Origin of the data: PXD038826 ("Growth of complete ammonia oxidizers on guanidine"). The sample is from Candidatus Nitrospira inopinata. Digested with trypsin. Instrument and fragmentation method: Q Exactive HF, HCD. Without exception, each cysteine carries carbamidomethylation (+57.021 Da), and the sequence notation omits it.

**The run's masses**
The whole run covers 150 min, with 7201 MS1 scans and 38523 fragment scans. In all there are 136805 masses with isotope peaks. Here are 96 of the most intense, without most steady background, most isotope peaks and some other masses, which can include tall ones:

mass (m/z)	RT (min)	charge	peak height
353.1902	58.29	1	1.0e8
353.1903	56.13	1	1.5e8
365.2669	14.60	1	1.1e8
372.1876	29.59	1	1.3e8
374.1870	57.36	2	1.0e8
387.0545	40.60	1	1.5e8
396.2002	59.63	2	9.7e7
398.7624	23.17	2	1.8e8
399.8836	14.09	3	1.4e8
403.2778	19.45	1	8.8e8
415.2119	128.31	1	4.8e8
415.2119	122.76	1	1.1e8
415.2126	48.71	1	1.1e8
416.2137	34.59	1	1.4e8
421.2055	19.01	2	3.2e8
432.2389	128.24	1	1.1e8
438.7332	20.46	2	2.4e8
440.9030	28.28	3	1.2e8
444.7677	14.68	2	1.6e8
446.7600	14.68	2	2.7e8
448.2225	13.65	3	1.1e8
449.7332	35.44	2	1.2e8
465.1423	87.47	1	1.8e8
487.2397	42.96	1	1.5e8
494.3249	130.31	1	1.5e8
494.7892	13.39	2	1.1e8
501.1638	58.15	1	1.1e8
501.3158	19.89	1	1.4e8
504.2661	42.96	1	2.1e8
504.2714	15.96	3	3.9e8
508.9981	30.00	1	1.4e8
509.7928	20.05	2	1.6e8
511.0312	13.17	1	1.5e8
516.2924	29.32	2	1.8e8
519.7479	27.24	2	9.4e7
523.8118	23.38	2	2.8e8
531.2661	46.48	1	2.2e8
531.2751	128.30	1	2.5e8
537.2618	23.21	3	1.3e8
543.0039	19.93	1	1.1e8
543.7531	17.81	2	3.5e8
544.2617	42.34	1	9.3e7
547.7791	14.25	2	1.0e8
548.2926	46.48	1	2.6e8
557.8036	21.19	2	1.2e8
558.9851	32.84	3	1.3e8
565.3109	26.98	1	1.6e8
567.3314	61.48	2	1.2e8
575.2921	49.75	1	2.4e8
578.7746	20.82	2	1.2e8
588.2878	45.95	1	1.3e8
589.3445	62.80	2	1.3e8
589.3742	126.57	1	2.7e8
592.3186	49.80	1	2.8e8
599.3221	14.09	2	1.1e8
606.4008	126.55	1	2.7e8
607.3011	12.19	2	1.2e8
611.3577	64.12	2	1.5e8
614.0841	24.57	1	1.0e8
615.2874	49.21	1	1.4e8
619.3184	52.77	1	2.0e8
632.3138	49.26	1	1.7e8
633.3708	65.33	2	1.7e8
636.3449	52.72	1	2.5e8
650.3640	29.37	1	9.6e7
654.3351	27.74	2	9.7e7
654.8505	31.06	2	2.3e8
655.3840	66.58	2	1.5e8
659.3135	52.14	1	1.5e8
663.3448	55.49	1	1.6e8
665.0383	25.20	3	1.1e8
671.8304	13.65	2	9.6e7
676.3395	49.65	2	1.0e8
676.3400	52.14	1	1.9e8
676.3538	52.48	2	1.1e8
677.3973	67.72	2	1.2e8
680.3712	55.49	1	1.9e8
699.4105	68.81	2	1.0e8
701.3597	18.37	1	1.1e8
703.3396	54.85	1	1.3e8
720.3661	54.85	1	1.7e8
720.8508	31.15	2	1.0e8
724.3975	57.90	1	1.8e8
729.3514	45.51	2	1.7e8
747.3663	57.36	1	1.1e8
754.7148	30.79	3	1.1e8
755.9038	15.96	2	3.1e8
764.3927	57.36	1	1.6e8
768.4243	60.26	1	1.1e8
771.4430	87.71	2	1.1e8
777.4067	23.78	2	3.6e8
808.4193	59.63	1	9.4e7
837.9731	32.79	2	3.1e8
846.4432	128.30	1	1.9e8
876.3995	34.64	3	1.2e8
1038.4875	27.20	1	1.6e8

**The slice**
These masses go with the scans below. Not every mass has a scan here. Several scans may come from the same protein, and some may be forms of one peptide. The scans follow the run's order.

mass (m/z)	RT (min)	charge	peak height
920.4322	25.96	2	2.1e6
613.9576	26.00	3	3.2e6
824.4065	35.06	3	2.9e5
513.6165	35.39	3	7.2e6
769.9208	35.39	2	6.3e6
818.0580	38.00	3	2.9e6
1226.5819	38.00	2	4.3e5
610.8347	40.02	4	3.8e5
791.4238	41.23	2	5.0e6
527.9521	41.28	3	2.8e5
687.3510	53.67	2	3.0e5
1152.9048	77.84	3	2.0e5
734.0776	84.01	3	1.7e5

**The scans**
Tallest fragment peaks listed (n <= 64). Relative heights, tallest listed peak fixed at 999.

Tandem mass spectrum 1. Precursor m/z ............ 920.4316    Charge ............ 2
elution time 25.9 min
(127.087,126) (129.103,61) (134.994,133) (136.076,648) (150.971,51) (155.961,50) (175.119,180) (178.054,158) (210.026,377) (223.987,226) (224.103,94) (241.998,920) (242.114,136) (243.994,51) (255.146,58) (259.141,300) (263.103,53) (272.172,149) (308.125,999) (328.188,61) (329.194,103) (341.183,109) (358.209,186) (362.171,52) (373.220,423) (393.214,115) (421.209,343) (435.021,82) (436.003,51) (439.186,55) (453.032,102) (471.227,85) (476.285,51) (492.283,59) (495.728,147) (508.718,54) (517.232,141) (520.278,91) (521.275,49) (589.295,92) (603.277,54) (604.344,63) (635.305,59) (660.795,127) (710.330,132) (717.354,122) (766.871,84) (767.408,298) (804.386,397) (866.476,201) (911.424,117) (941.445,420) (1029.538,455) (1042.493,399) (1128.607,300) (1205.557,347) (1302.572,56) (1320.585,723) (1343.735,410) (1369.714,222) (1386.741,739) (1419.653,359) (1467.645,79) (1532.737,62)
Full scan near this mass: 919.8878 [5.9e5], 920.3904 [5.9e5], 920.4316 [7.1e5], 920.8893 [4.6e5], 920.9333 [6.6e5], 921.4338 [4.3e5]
Rank 1: SGYLVDYTHSQTDTPR [99%]
From: Putative Iron(III) dicitrate transport protein FecA (NITINOP_1884, A0A0S4KUJ1, Candidatus Nitrospira)
What each peak is:
136.076: imm Y
175.119: y_1
255.146: y_2-NH3
272.172: y_2
308.125: b_3
328.188: int(LVD)
373.220: y_3
393.214: a_4
421.209: b_4
471.227: y_8^2+
492.283: a_5
520.278: b_5
589.295: y_5
603.277: y_10^2+
635.305: b_6
660.795: y_11^2+
710.330: y_12^2+
717.354: y_6
766.871: y_13^2+
804.386: y_7
911.424: precursor-H2O^2+
941.445: y_8
1042.493: y_9
1205.557: y_10
1302.572: y_11-H2O
1320.585: y_11
1419.653: y_12
1467.645: b_13
1532.737: y_13

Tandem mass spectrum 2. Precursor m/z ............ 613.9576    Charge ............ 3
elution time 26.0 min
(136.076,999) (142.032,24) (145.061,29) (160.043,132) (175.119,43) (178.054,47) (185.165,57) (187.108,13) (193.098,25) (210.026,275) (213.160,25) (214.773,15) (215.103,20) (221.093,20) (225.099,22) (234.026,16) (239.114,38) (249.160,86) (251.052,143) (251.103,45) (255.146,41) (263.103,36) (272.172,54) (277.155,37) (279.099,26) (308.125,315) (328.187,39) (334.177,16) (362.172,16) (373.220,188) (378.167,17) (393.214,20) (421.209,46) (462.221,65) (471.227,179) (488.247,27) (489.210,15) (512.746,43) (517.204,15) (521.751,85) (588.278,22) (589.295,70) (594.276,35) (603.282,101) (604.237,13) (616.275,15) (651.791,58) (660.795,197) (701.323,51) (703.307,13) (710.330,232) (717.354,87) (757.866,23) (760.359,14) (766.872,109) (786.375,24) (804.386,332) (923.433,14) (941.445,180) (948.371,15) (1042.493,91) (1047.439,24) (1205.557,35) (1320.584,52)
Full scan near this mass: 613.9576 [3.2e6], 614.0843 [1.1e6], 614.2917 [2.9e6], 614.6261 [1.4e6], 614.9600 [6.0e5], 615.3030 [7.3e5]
Same neutral mass as scan 1, in a different charge state and at about the same time. Recurring here: that scan's y_8^2+, y_9, y_10, y_10^2+, y_11, y_11^2+, y_12^2+ and y_13^2+.
Rank 1: SGYLVDYTHSQTDTPR [99%]
From: Putative Iron(III) dicitrate transport protein FecA (NITINOP_1884, A0A0S4KUJ1, Candidatus Nitrospira)
What each peak is:
136.076: imm Y
145.061: b_2
175.119: y_1
185.165: int(LV-CO)
187.108: int(VD-CO)
193.098: int(GY-CO)
213.160: int(LV)
215.103: int(VD)
221.093: int(GY)
225.099: int(HS)
239.114: int(TH)
249.160: int(YL-CO)
251.103: int(DY-CO)
255.146: y_2-NH3
272.172: y_2
277.155: int(YL)
279.099: int(DY)
308.125: b_3
328.187: int(LVD)
334.177: int(GYL)
373.220: y_3
378.167: int(VDY)
393.214: a_4
421.209: b_4
462.221: y_8-H2O^2+
471.227: y_8^2+
488.247: y_4
489.210: int(YTHS)
512.746: y_9-H2O^2+
517.204: int(DYTH)
521.751: y_9^2+
589.295: y_5
594.276: y_10-H2O^2+
603.282: y_10^2+
651.791: y_11-H2O^2+
660.795: y_11^2+
701.323: y_12-H2O^2+
710.330: y_12^2+
717.354: y_6
757.866: y_13-H2O^2+
766.872: y_13^2+
786.375: y_7-H2O
804.386: y_7
923.433: y_8-H2O
941.445: y_8
1042.493: y_9
1205.557: y_10
1320.584: y_11

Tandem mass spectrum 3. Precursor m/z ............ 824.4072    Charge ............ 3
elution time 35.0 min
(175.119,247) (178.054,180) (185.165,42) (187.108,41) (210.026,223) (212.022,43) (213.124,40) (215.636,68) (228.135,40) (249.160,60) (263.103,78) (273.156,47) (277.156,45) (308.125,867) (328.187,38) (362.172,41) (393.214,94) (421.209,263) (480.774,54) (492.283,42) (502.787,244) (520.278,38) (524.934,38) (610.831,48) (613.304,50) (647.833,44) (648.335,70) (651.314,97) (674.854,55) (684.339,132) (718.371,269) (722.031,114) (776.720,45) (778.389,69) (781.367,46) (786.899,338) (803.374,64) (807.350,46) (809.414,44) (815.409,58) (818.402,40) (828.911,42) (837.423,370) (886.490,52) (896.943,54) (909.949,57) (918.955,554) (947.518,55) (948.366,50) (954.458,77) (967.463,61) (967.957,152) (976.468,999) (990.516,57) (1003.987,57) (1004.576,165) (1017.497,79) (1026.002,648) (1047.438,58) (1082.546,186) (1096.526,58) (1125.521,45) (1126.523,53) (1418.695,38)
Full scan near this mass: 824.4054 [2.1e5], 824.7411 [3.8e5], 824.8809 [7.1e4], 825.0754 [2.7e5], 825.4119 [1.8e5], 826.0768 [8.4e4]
Against scan 2, this peptide measures about 631.35 Da heavier. Shared peaks include that scan's b_3, b_4 and y_1. Shifted by that mass, divided by the ion's charge: scan 2's y_3 to 1004.576 (y_8 here), y_8^2+ to 786.899 (y_13^2+ here), y_9^2+ to 837.423 (y_14^2+ here), y_10^2+ to 918.955 (y_15^2+ here), y_11^2+ to 976.468 (y_16^2+ here).
Rank 1: SGYLVDYTHSQTDTPRFTNIR [99%]
From: Putative Iron(III) dicitrate transport protein FecA (NITINOP_1884, A0A0S4KUJ1, Candidatus Nitrospira)
What each peak is:
175.119: y_1
228.135: int(NI)
249.160: int(YL-CO)
277.156: int(YL)
308.125: b_3
328.187: int(LVD)
393.214: a_4
421.209: b_4
492.283: a_5
502.787: y_8^2+
520.278: b_5
674.854: y_11^2+
718.371: y_12^2+
722.031: y_18^3+
778.389: y_13-NH3^2+
786.899: y_13^2+
818.402: precursor-H2O^3+
828.911: y_14-NH3^2+
837.423: y_14^2+
886.490: y_7-NH3
909.949: y_15-H2O^2+
918.955: y_15^2+
967.463: y_16-H2O^2+
967.957: y_16-NH3^2+
976.468: y_16^2+
1004.576: y_8
1017.497: y_17-NH3^2+
1026.002: y_17^2+
1082.546: y_18^2+
1418.695: y_12-NH3

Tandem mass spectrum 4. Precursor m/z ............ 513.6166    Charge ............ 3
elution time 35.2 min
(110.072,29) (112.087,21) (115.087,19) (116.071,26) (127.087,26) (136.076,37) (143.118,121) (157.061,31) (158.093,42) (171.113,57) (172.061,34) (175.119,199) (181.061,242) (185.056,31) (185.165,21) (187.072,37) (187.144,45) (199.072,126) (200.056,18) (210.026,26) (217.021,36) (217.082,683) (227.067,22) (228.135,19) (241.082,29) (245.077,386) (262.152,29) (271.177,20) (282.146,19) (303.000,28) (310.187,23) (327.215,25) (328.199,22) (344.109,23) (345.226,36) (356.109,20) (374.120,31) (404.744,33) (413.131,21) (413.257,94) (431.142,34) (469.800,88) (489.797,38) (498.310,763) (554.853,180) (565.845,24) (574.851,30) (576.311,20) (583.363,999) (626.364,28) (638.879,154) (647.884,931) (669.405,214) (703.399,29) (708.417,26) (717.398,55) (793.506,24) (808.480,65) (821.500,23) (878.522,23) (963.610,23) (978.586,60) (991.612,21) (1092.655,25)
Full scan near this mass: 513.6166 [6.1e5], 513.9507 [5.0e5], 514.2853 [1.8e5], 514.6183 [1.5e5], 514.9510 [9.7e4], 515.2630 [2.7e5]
Rank 1: DEEGLGIRPNIGIR [99%]
From: Putative Iron(III) dicitrate transport protein FecA (NITINOP_1884, A0A0S4KUJ1, Candidatus Nitrospira)
What each peak is:
112.087: imm R-NH3
143.118: int(GL-CO)
158.093: y_1-NH3
171.113: int(GL)
175.119: y_1
187.072: int(EG)
217.082: a_2
227.067: b_2-H2O
228.135: int(NI)
245.077: b_2
271.177: y_2-NH3
327.215: y_3-H2O
328.199: y_3-NH3
345.226: y_3
356.109: b_3-H2O
374.120: b_3
404.744: y_7-NH3^2+
413.131: b_4-H2O
413.257: y_7^2+
431.142: b_4
469.800: y_8^2+
489.797: y_9-NH3^2+
498.310: y_9^2+
554.853: y_10^2+
574.851: y_11-NH3^2+
583.363: y_11^2+
638.879: y_12-H2O^2+
647.884: y_12^2+
669.405: y_6
703.399: y_13-H2O^2+
808.480: y_7-NH3
978.586: y_9-NH3

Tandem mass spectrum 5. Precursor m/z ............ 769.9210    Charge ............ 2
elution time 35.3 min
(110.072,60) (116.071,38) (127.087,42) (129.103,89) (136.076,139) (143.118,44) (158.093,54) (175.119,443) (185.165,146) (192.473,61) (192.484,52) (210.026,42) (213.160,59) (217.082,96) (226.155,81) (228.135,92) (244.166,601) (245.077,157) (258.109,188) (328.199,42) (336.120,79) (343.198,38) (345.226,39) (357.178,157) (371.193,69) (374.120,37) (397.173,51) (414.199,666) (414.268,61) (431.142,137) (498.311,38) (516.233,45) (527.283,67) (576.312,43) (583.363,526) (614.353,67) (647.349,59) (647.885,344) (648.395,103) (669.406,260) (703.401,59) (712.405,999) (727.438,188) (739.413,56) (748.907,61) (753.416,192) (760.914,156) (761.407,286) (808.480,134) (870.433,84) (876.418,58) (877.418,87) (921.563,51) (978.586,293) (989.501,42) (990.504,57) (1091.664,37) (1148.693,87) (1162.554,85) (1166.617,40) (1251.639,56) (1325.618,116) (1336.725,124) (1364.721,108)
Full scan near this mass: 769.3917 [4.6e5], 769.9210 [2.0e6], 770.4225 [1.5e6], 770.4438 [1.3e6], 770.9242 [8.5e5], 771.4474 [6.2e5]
The same neutral mass as scan 4, in a different charge state and at about the same time. The peaks in common include that scan's b_3, b_4, y_1, y_3, y_6, y_9^2+, y_11^2+ and y_12^2+.
Rank 1: DEEGLGIRPNIGIR [99%]
From: Putative Iron(III) dicitrate transport protein FecA (NITINOP_1884, A0A0S4KUJ1, Candidatus Nitrospira)
What each peak is:
158.093: y_1-NH3
175.119: y_1
217.082: a_2
228.135: int(NI)
245.077: b_2
328.199: y_3-NH3
345.226: y_3
357.178: int(EGLG)
374.120: b_3
431.142: b_4
498.311: y_9^2+
583.363: y_11^2+
647.885: y_12^2+
669.406: y_6
703.401: y_13-H2O^2+
712.405: y_13^2+
760.914: precursor-H2O^2+
761.407: precursor-NH3^2+
808.480: y_7-NH3
870.433: b_8
921.563: y_8-NH3
978.586: y_9-NH3
1091.664: y_10-NH3
1148.693: y_11-NH3
1251.639: b_12
1336.725: a_13
1364.721: b_13

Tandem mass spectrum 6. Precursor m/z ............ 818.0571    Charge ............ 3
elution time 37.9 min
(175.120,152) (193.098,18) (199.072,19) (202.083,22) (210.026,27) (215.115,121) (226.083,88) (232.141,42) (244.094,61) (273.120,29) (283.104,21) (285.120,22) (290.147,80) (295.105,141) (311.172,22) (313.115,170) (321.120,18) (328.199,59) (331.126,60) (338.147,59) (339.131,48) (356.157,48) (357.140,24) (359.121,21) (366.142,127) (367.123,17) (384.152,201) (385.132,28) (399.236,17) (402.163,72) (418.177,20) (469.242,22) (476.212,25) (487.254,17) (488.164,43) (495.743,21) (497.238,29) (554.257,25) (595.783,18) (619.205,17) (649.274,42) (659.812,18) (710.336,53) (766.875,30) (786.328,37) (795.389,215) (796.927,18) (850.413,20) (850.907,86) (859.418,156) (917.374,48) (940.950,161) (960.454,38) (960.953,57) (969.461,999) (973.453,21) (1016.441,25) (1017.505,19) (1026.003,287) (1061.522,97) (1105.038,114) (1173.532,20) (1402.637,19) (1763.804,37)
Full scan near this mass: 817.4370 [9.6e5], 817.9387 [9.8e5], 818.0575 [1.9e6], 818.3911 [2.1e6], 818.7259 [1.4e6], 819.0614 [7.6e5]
Rank 1: ENSAIGYQGLTQAEWATRGEDR [99%]
From: Putative Iron(III) dicitrate transport protein FecA (NITINOP_1884, A0A0S4KUJ1, Candidatus Nitrospira)
What each peak is:
175.120: y_1
202.083: int(NS)
226.083: b_2-H2O
244.094: b_2
273.120: y_2-NH3
290.147: y_2
313.115: b_3-H2O
331.126: b_3
384.152: b_4-H2O
385.132: b_4-NH3
402.163: b_4
476.212: y_4
495.743: y_8^2+
497.238: b_5-H2O
554.257: b_6-H2O
595.783: y_10^2+
659.812: y_11^2+
710.336: y_12^2+
766.875: y_13^2+
795.389: y_14^2+
850.413: y_15-H2O^2+
850.907: y_15-NH3^2+
859.418: y_15^2+
940.950: y_16^2+
960.454: y_17-H2O^2+
960.953: y_17-NH3^2+
969.461: y_17^2+
973.453: y_8-NH3
1026.003: y_18^2+
1061.522: y_19^2+
1105.038: y_20^2+
1173.532: y_10-NH3
1402.637: y_12-NH3

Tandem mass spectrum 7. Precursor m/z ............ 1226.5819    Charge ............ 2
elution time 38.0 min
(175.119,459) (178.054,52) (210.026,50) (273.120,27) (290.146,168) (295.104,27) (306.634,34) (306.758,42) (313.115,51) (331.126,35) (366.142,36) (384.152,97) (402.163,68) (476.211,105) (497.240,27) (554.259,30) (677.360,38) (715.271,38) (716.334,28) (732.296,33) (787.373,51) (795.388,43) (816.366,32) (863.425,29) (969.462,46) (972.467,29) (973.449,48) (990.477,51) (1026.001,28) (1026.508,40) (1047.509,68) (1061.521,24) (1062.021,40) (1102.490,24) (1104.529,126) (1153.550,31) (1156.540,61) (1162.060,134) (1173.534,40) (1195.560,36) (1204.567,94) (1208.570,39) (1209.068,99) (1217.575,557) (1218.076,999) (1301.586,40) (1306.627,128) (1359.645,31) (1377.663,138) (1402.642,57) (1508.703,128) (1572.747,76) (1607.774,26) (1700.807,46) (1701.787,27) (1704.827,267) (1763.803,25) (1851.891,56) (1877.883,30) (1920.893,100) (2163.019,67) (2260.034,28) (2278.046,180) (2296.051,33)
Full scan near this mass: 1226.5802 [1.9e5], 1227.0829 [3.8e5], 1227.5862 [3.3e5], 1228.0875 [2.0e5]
Same neutral mass as scan 6, in a different charge state and at about the same time. The peaks in common include scan 6's b_4, y_1, y_2, y_4, y_14^2+, y_17^2+, y_18^2+ and y_19^2+.
Rank 1: ENSAIGYQGLTQAEWATRGEDR [90%]
From: Putative Iron(III) dicitrate transport protein FecA (NITINOP_1884, A0A0S4KUJ1, Candidatus Nitrospira)
What each peak is:
175.119: y_1
273.120: y_2-NH3
290.146: y_2
313.115: b_3-H2O
331.126: b_3
384.152: b_4-H2O
402.163: b_4
476.211: y_4
497.240: b_5-H2O
554.259: b_6-H2O
716.334: y_6-NH3
787.373: y_7-NH3
795.388: y_14^2+
969.462: y_17^2+
972.467: y_8-H2O
973.449: y_8-NH3
990.477: y_8
1026.001: y_18^2+
1026.508: y_18^2+ M+1
1061.521: y_19^2+
1062.021: y_19^2+ M+1
1102.490: y_9-NH3
1153.550: y_21-NH3^2+
1162.060: y_21^2+
1173.534: y_10-NH3
1217.575: precursor-H2O^2+
1218.076: precursor-NH3^2+
1301.586: y_11-NH3
1402.642: y_12-NH3
1572.747: y_14-NH3
1700.807: y_15-NH3
1701.787: b_16-H2O
1920.893: y_17-NH3
2163.019: b_20
2260.034: b_21-H2O
2278.046: b_21

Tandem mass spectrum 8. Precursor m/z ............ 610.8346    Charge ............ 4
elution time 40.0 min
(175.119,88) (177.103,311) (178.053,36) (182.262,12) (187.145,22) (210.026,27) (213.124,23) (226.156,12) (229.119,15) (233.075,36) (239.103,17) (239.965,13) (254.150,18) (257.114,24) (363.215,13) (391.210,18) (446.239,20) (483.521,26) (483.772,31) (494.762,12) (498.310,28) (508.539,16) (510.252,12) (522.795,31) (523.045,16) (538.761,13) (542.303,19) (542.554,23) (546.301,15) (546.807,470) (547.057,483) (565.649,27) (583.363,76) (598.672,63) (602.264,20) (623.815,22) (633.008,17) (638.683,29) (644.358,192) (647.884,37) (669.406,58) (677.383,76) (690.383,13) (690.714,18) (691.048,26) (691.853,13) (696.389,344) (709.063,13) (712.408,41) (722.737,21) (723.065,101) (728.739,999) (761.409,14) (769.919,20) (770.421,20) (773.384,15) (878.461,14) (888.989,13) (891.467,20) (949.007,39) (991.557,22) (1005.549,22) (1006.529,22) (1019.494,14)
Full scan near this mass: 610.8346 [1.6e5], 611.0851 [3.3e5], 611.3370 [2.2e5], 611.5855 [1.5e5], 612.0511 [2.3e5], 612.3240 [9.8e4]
Compared with scan 4, this peptide measures about 901.48 Da heavier. The peaks in common include that scan's y_1, y_6, y_9^2+, y_11^2+ and y_12^2+.
Rank 1: [Formyl]-EVPGVHVRDEEGLGIRPNIGIR [55%]
From: Putative Iron(III) dicitrate transport protein FecA (NITINOP_1884, A0A0S4KUJ1, Candidatus Nitrospira), if the peptide is right
What each peak is:
175.119: y_1
229.119: a_2
239.103: b_2-H2O
254.150: int(VPG)
257.114: b_2
391.210: int(PGVH)
498.310: y_9^2+
510.252: b_5
546.807: y_20^4+
547.057: y_20^4+ M+1
565.649: y_15^3+
583.363: y_11^2+
598.672: y_16^3+
644.358: y_17^3+
647.884: y_12^2+
669.406: y_6
677.383: y_18^3+
696.389: y_19^3+
712.408: y_13^2+
728.739: y_20^3+
761.409: y_14-NH3^2+
769.919: y_14^2+
770.421: y_14^2+ M+1
888.989: y_16-NH3^2+

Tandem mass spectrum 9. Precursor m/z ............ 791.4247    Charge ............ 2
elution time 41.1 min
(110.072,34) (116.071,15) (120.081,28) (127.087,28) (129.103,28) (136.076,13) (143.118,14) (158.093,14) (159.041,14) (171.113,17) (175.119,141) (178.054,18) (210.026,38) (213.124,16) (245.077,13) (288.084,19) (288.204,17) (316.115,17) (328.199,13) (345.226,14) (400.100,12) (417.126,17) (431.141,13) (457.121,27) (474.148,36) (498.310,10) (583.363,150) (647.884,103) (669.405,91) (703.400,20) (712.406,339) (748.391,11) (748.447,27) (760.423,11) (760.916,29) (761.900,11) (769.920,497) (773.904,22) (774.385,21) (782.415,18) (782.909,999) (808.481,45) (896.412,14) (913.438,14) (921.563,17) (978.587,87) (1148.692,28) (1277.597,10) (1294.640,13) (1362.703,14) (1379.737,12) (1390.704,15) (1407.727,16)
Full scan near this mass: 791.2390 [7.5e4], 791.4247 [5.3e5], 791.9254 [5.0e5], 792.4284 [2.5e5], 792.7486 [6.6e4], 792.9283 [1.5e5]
Against scan 4, the neutral mass is about 43.01 Da heavier. Shared peaks include that scan's y_1, y_3, y_6, y_9^2+, y_11^2+ and y_12^2+. Moved by the same mass: that scan's b_2 to 288.084, b_3 to 417.126, b_4 to 474.148.
Rank 1: [Carbamyl]-DEEGLGIRPNIGIR [85%]
From: Putative Iron(III) dicitrate transport protein FecA (NITINOP_1884, A0A0S4KUJ1, Candidatus Nitrospira)
What each peak is:
143.118: int(GL-CO)
158.093: y_1-NH3
159.041: b_1
171.113: int(GL)
175.119: y_1
288.084: b_2
288.204: y_2
316.115: int(EEG)
328.199: y_3-NH3
345.226: y_3
417.126: b_3
474.148: b_4
498.310: y_9^2+
583.363: y_11^2+
647.884: y_12^2+
669.405: y_6
703.400: y_13-H2O^2+
712.406: y_13^2+
782.415: precursor-H2O^2+
782.909: precursor-NH3^2+
808.481: y_7-NH3
896.412: b_8-NH3
913.438: b_8
921.563: y_8-NH3
978.587: y_9-NH3
1148.692: y_11-NH3
1294.640: b_12
1379.737: a_13
1390.704: b_13-NH3
1407.727: b_13

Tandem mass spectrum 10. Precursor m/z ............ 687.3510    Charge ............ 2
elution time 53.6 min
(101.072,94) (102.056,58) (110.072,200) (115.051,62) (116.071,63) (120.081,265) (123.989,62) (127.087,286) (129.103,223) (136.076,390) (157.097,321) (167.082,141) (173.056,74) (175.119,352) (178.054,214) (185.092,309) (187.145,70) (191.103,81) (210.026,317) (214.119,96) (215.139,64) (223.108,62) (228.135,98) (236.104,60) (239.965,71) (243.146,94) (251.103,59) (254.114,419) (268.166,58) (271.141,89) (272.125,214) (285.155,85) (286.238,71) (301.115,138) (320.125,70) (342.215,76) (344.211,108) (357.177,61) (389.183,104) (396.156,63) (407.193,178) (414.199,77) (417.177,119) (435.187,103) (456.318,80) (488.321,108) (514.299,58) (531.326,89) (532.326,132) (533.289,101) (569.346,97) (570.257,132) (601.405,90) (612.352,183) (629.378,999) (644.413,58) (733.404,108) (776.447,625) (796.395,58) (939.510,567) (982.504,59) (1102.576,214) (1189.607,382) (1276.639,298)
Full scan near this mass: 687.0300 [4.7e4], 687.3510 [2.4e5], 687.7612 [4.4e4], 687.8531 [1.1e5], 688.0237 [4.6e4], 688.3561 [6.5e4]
Rank 1: PSSYYFPPIFR [99%]
From: Putative Iron(III) dicitrate transport protein FecA (NITINOP_1884, A0A0S4KUJ1, Candidatus Nitrospira)
What each peak is:
120.081: imm F
136.076: imm Y
157.097: a_2
167.082: b_2-H2O
175.119: y_1
185.092: b_2
223.108: int(SY-CO)
251.103: int(SY)
254.114: b_3-H2O
272.125: b_3
407.193: a_4
417.177: b_4-H2O
435.187: b_4
532.326: y_4
612.352: y_5-NH3
629.378: y_5
776.447: y_6
939.510: y_7
1102.576: y_8
1189.607: y_9
1276.639: y_10

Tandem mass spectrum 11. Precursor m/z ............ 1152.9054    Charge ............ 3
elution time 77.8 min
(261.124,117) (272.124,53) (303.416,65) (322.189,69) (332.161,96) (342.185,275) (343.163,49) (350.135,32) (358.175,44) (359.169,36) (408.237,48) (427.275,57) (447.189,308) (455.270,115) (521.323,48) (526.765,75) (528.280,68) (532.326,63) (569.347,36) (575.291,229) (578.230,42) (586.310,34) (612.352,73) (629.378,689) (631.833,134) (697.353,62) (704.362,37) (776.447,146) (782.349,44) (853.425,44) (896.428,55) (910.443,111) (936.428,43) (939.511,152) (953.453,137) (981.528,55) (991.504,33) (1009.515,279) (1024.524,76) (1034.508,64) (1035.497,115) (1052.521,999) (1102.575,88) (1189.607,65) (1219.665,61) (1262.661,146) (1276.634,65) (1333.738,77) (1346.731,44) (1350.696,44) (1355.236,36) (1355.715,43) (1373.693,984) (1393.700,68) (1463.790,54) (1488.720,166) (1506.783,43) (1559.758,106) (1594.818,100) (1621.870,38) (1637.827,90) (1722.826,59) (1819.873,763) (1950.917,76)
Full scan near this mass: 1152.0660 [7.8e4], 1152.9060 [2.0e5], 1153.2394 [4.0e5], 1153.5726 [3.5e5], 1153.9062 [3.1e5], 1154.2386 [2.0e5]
Compared with scan 10, this peptide measures about 2083.01 Da heavier. Recurring here: that scan's y_4, y_5, y_6, y_7, y_8, y_9 and y_10.
Rank 1: K[Carbamyl]VHIMEDGVPIMLMPYADPSSYYFPPIFR [80%]; alternatively [Carbamyl]-KVHIMEDGVPIMLMPYADPSSYYFPPIFR [5%]
Positional isomers that this scan does not fully resolve.
From: Putative Iron(III) dicitrate transport protein FecA (NITINOP_1884, A0A0S4KUJ1, Candidatus Nitrospira)
What each peak is, assuming the first:
261.124: int(PY)
272.124: int(DGV)
322.189: y_2
332.161: int(PYA)
342.185: int(PIM)
350.135: int(YAD)
408.237: b_3
447.189: int(PYAD)
455.270: int(PIML)
521.323: b_4
526.765: b_9^2+
532.326: y_4
575.291: b_10^2+
586.310: int(PIMLM)
612.352: y_5-NH3
629.378: y_5
631.833: b_11^2+
697.353: b_12^2+
776.447: y_6
896.428: b_7
910.443: y_15^2+
936.428: b_8-NH3
939.511: y_7
953.453: b_8
1024.524: a_9
1034.508: b_9-H2O
1035.497: b_9-NH3
1052.521: b_9
1102.575: y_8
1189.607: y_9
1262.661: b_11
1276.634: y_10
1373.693: y_11
1393.700: b_12
1488.720: y_12
1506.783: b_13
1559.758: y_13
1637.827: b_14
1722.826: y_14
1819.873: y_15
1950.917: y_16

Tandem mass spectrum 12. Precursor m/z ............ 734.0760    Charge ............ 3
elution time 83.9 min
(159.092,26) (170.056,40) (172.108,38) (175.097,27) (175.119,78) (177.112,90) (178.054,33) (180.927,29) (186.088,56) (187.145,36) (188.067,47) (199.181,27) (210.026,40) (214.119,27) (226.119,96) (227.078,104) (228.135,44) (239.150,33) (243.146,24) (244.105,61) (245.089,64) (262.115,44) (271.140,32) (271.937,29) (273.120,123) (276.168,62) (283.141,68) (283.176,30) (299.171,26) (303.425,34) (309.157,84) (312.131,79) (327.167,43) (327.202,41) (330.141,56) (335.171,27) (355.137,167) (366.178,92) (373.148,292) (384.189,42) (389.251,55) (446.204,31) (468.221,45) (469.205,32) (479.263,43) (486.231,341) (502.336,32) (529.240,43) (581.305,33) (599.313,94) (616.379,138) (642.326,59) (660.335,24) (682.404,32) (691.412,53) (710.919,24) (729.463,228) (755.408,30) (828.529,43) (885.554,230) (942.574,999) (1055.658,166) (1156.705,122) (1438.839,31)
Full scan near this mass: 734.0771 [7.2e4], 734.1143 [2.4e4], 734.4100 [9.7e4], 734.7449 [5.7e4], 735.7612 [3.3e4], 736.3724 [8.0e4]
Rank 1: [Carbamyl]-GSGQLLYGPQTIGGVINLITR [80%]
From: Putative Iron(III) dicitrate transport protein FecA (NITINOP_1884, A0A0S4KUJ1, Candidatus Nitrospira), if the peptide is right
What each peak is:
170.056: b_2-H2O
175.119: y_1
186.088: int(GQ)
188.067: b_2
214.119: int(GGV)
226.119: int(PQ)
227.078: b_3-H2O
228.135: int(IN)
245.089: b_3
273.120: int(SGQ)
276.168: y_2
283.141: int(GPQ)
299.171: int(GQL)
309.157: int(PQT-H2O)
327.167: int(PQT)
327.202: int(VIN)
355.137: b_4-H2O
373.148: b_4
384.189: int(GPQT)
389.251: y_3
446.204: int(YGPQ)
468.221: b_5-H2O
469.205: b_5-NH3
486.231: b_5
502.336: y_4
581.305: b_6-H2O
599.313: b_6
616.379: y_5
682.404: y_13-H2O^2+
691.412: y_13^2+
710.919: y_14-H2O^2+
729.463: y_6
828.529: y_7
885.554: y_8
942.574: y_9
1055.658: y_10
1156.705: y_11
1438.839: y_14

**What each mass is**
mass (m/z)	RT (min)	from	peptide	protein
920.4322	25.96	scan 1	SGYLVDYTHSQTDTPR	Putative Iron(III) dicitrate transport protein FecA (A0A0S4KUJ1)
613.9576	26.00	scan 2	SGYLVDYTHSQTDTPR	Putative Iron(III) dicitrate transport protein FecA (A0A0S4KUJ1)
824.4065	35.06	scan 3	SGYLVDYTHSQTDTPRFTNIR	Putative Iron(III) dicitrate transport protein FecA (A0A0S4KUJ1)
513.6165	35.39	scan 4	DEEGLGIRPNIGIR	Putative Iron(III) dicitrate transport protein FecA (A0A0S4KUJ1)
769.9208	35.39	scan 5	DEEGLGIRPNIGIR	Putative Iron(III) dicitrate transport protein FecA (A0A0S4KUJ1)
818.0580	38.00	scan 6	ENSAIGYQGLTQAEWATRGEDR	Putative Iron(III) dicitrate transport protein FecA (A0A0S4KUJ1)
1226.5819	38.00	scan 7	ENSAIGYQGLTQAEWATRGEDR	Putative Iron(III) dicitrate transport protein FecA (A0A0S4KUJ1)
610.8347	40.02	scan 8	[Formyl]-EVPGVHVRDEEGLGIRPNIGIR (uncertain)	Putative Iron(III) dicitrate transport protein FecA (A0A0S4KUJ1), if the peptide is right
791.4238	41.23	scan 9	[Carbamyl]-DEEGLGIRPNIGIR	Putative Iron(III) dicitrate transport protein FecA (A0A0S4KUJ1)
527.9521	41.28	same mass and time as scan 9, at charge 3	[Carbamyl]-DEEGLGIRPNIGIR	Putative Iron(III) dicitrate transport protein FecA (A0A0S4KUJ1)
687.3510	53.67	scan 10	PSSYYFPPIFR	Putative Iron(III) dicitrate transport protein FecA (A0A0S4KUJ1)
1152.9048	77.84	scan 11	K[Carbamyl]VHIMEDGVPIMLMPYADPSSYYFPPIFR (site uncertain)	Putative Iron(III) dicitrate transport protein FecA (A0A0S4KUJ1)
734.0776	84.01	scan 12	[Carbamyl]-GSGQLLYGPQTIGGVINLITR (uncertain)	Putative Iron(III) dicitrate transport protein FecA (A0A0S4KUJ1), if the peptide is right

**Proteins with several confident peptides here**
- Scans 1, 2, 3, 4, 5, 6, 7, 9, 10 and 11: 6 peptides of Putative Iron(III) dicitrate transport protein FecA (NITINOP_1884, A0A0S4KUJ1, Candidatus Nitrospira). These scans cover residues 123-136, 145-173, 235-255 and 284-305 of its 790 residues. Scans 8 and 12 may belong here too.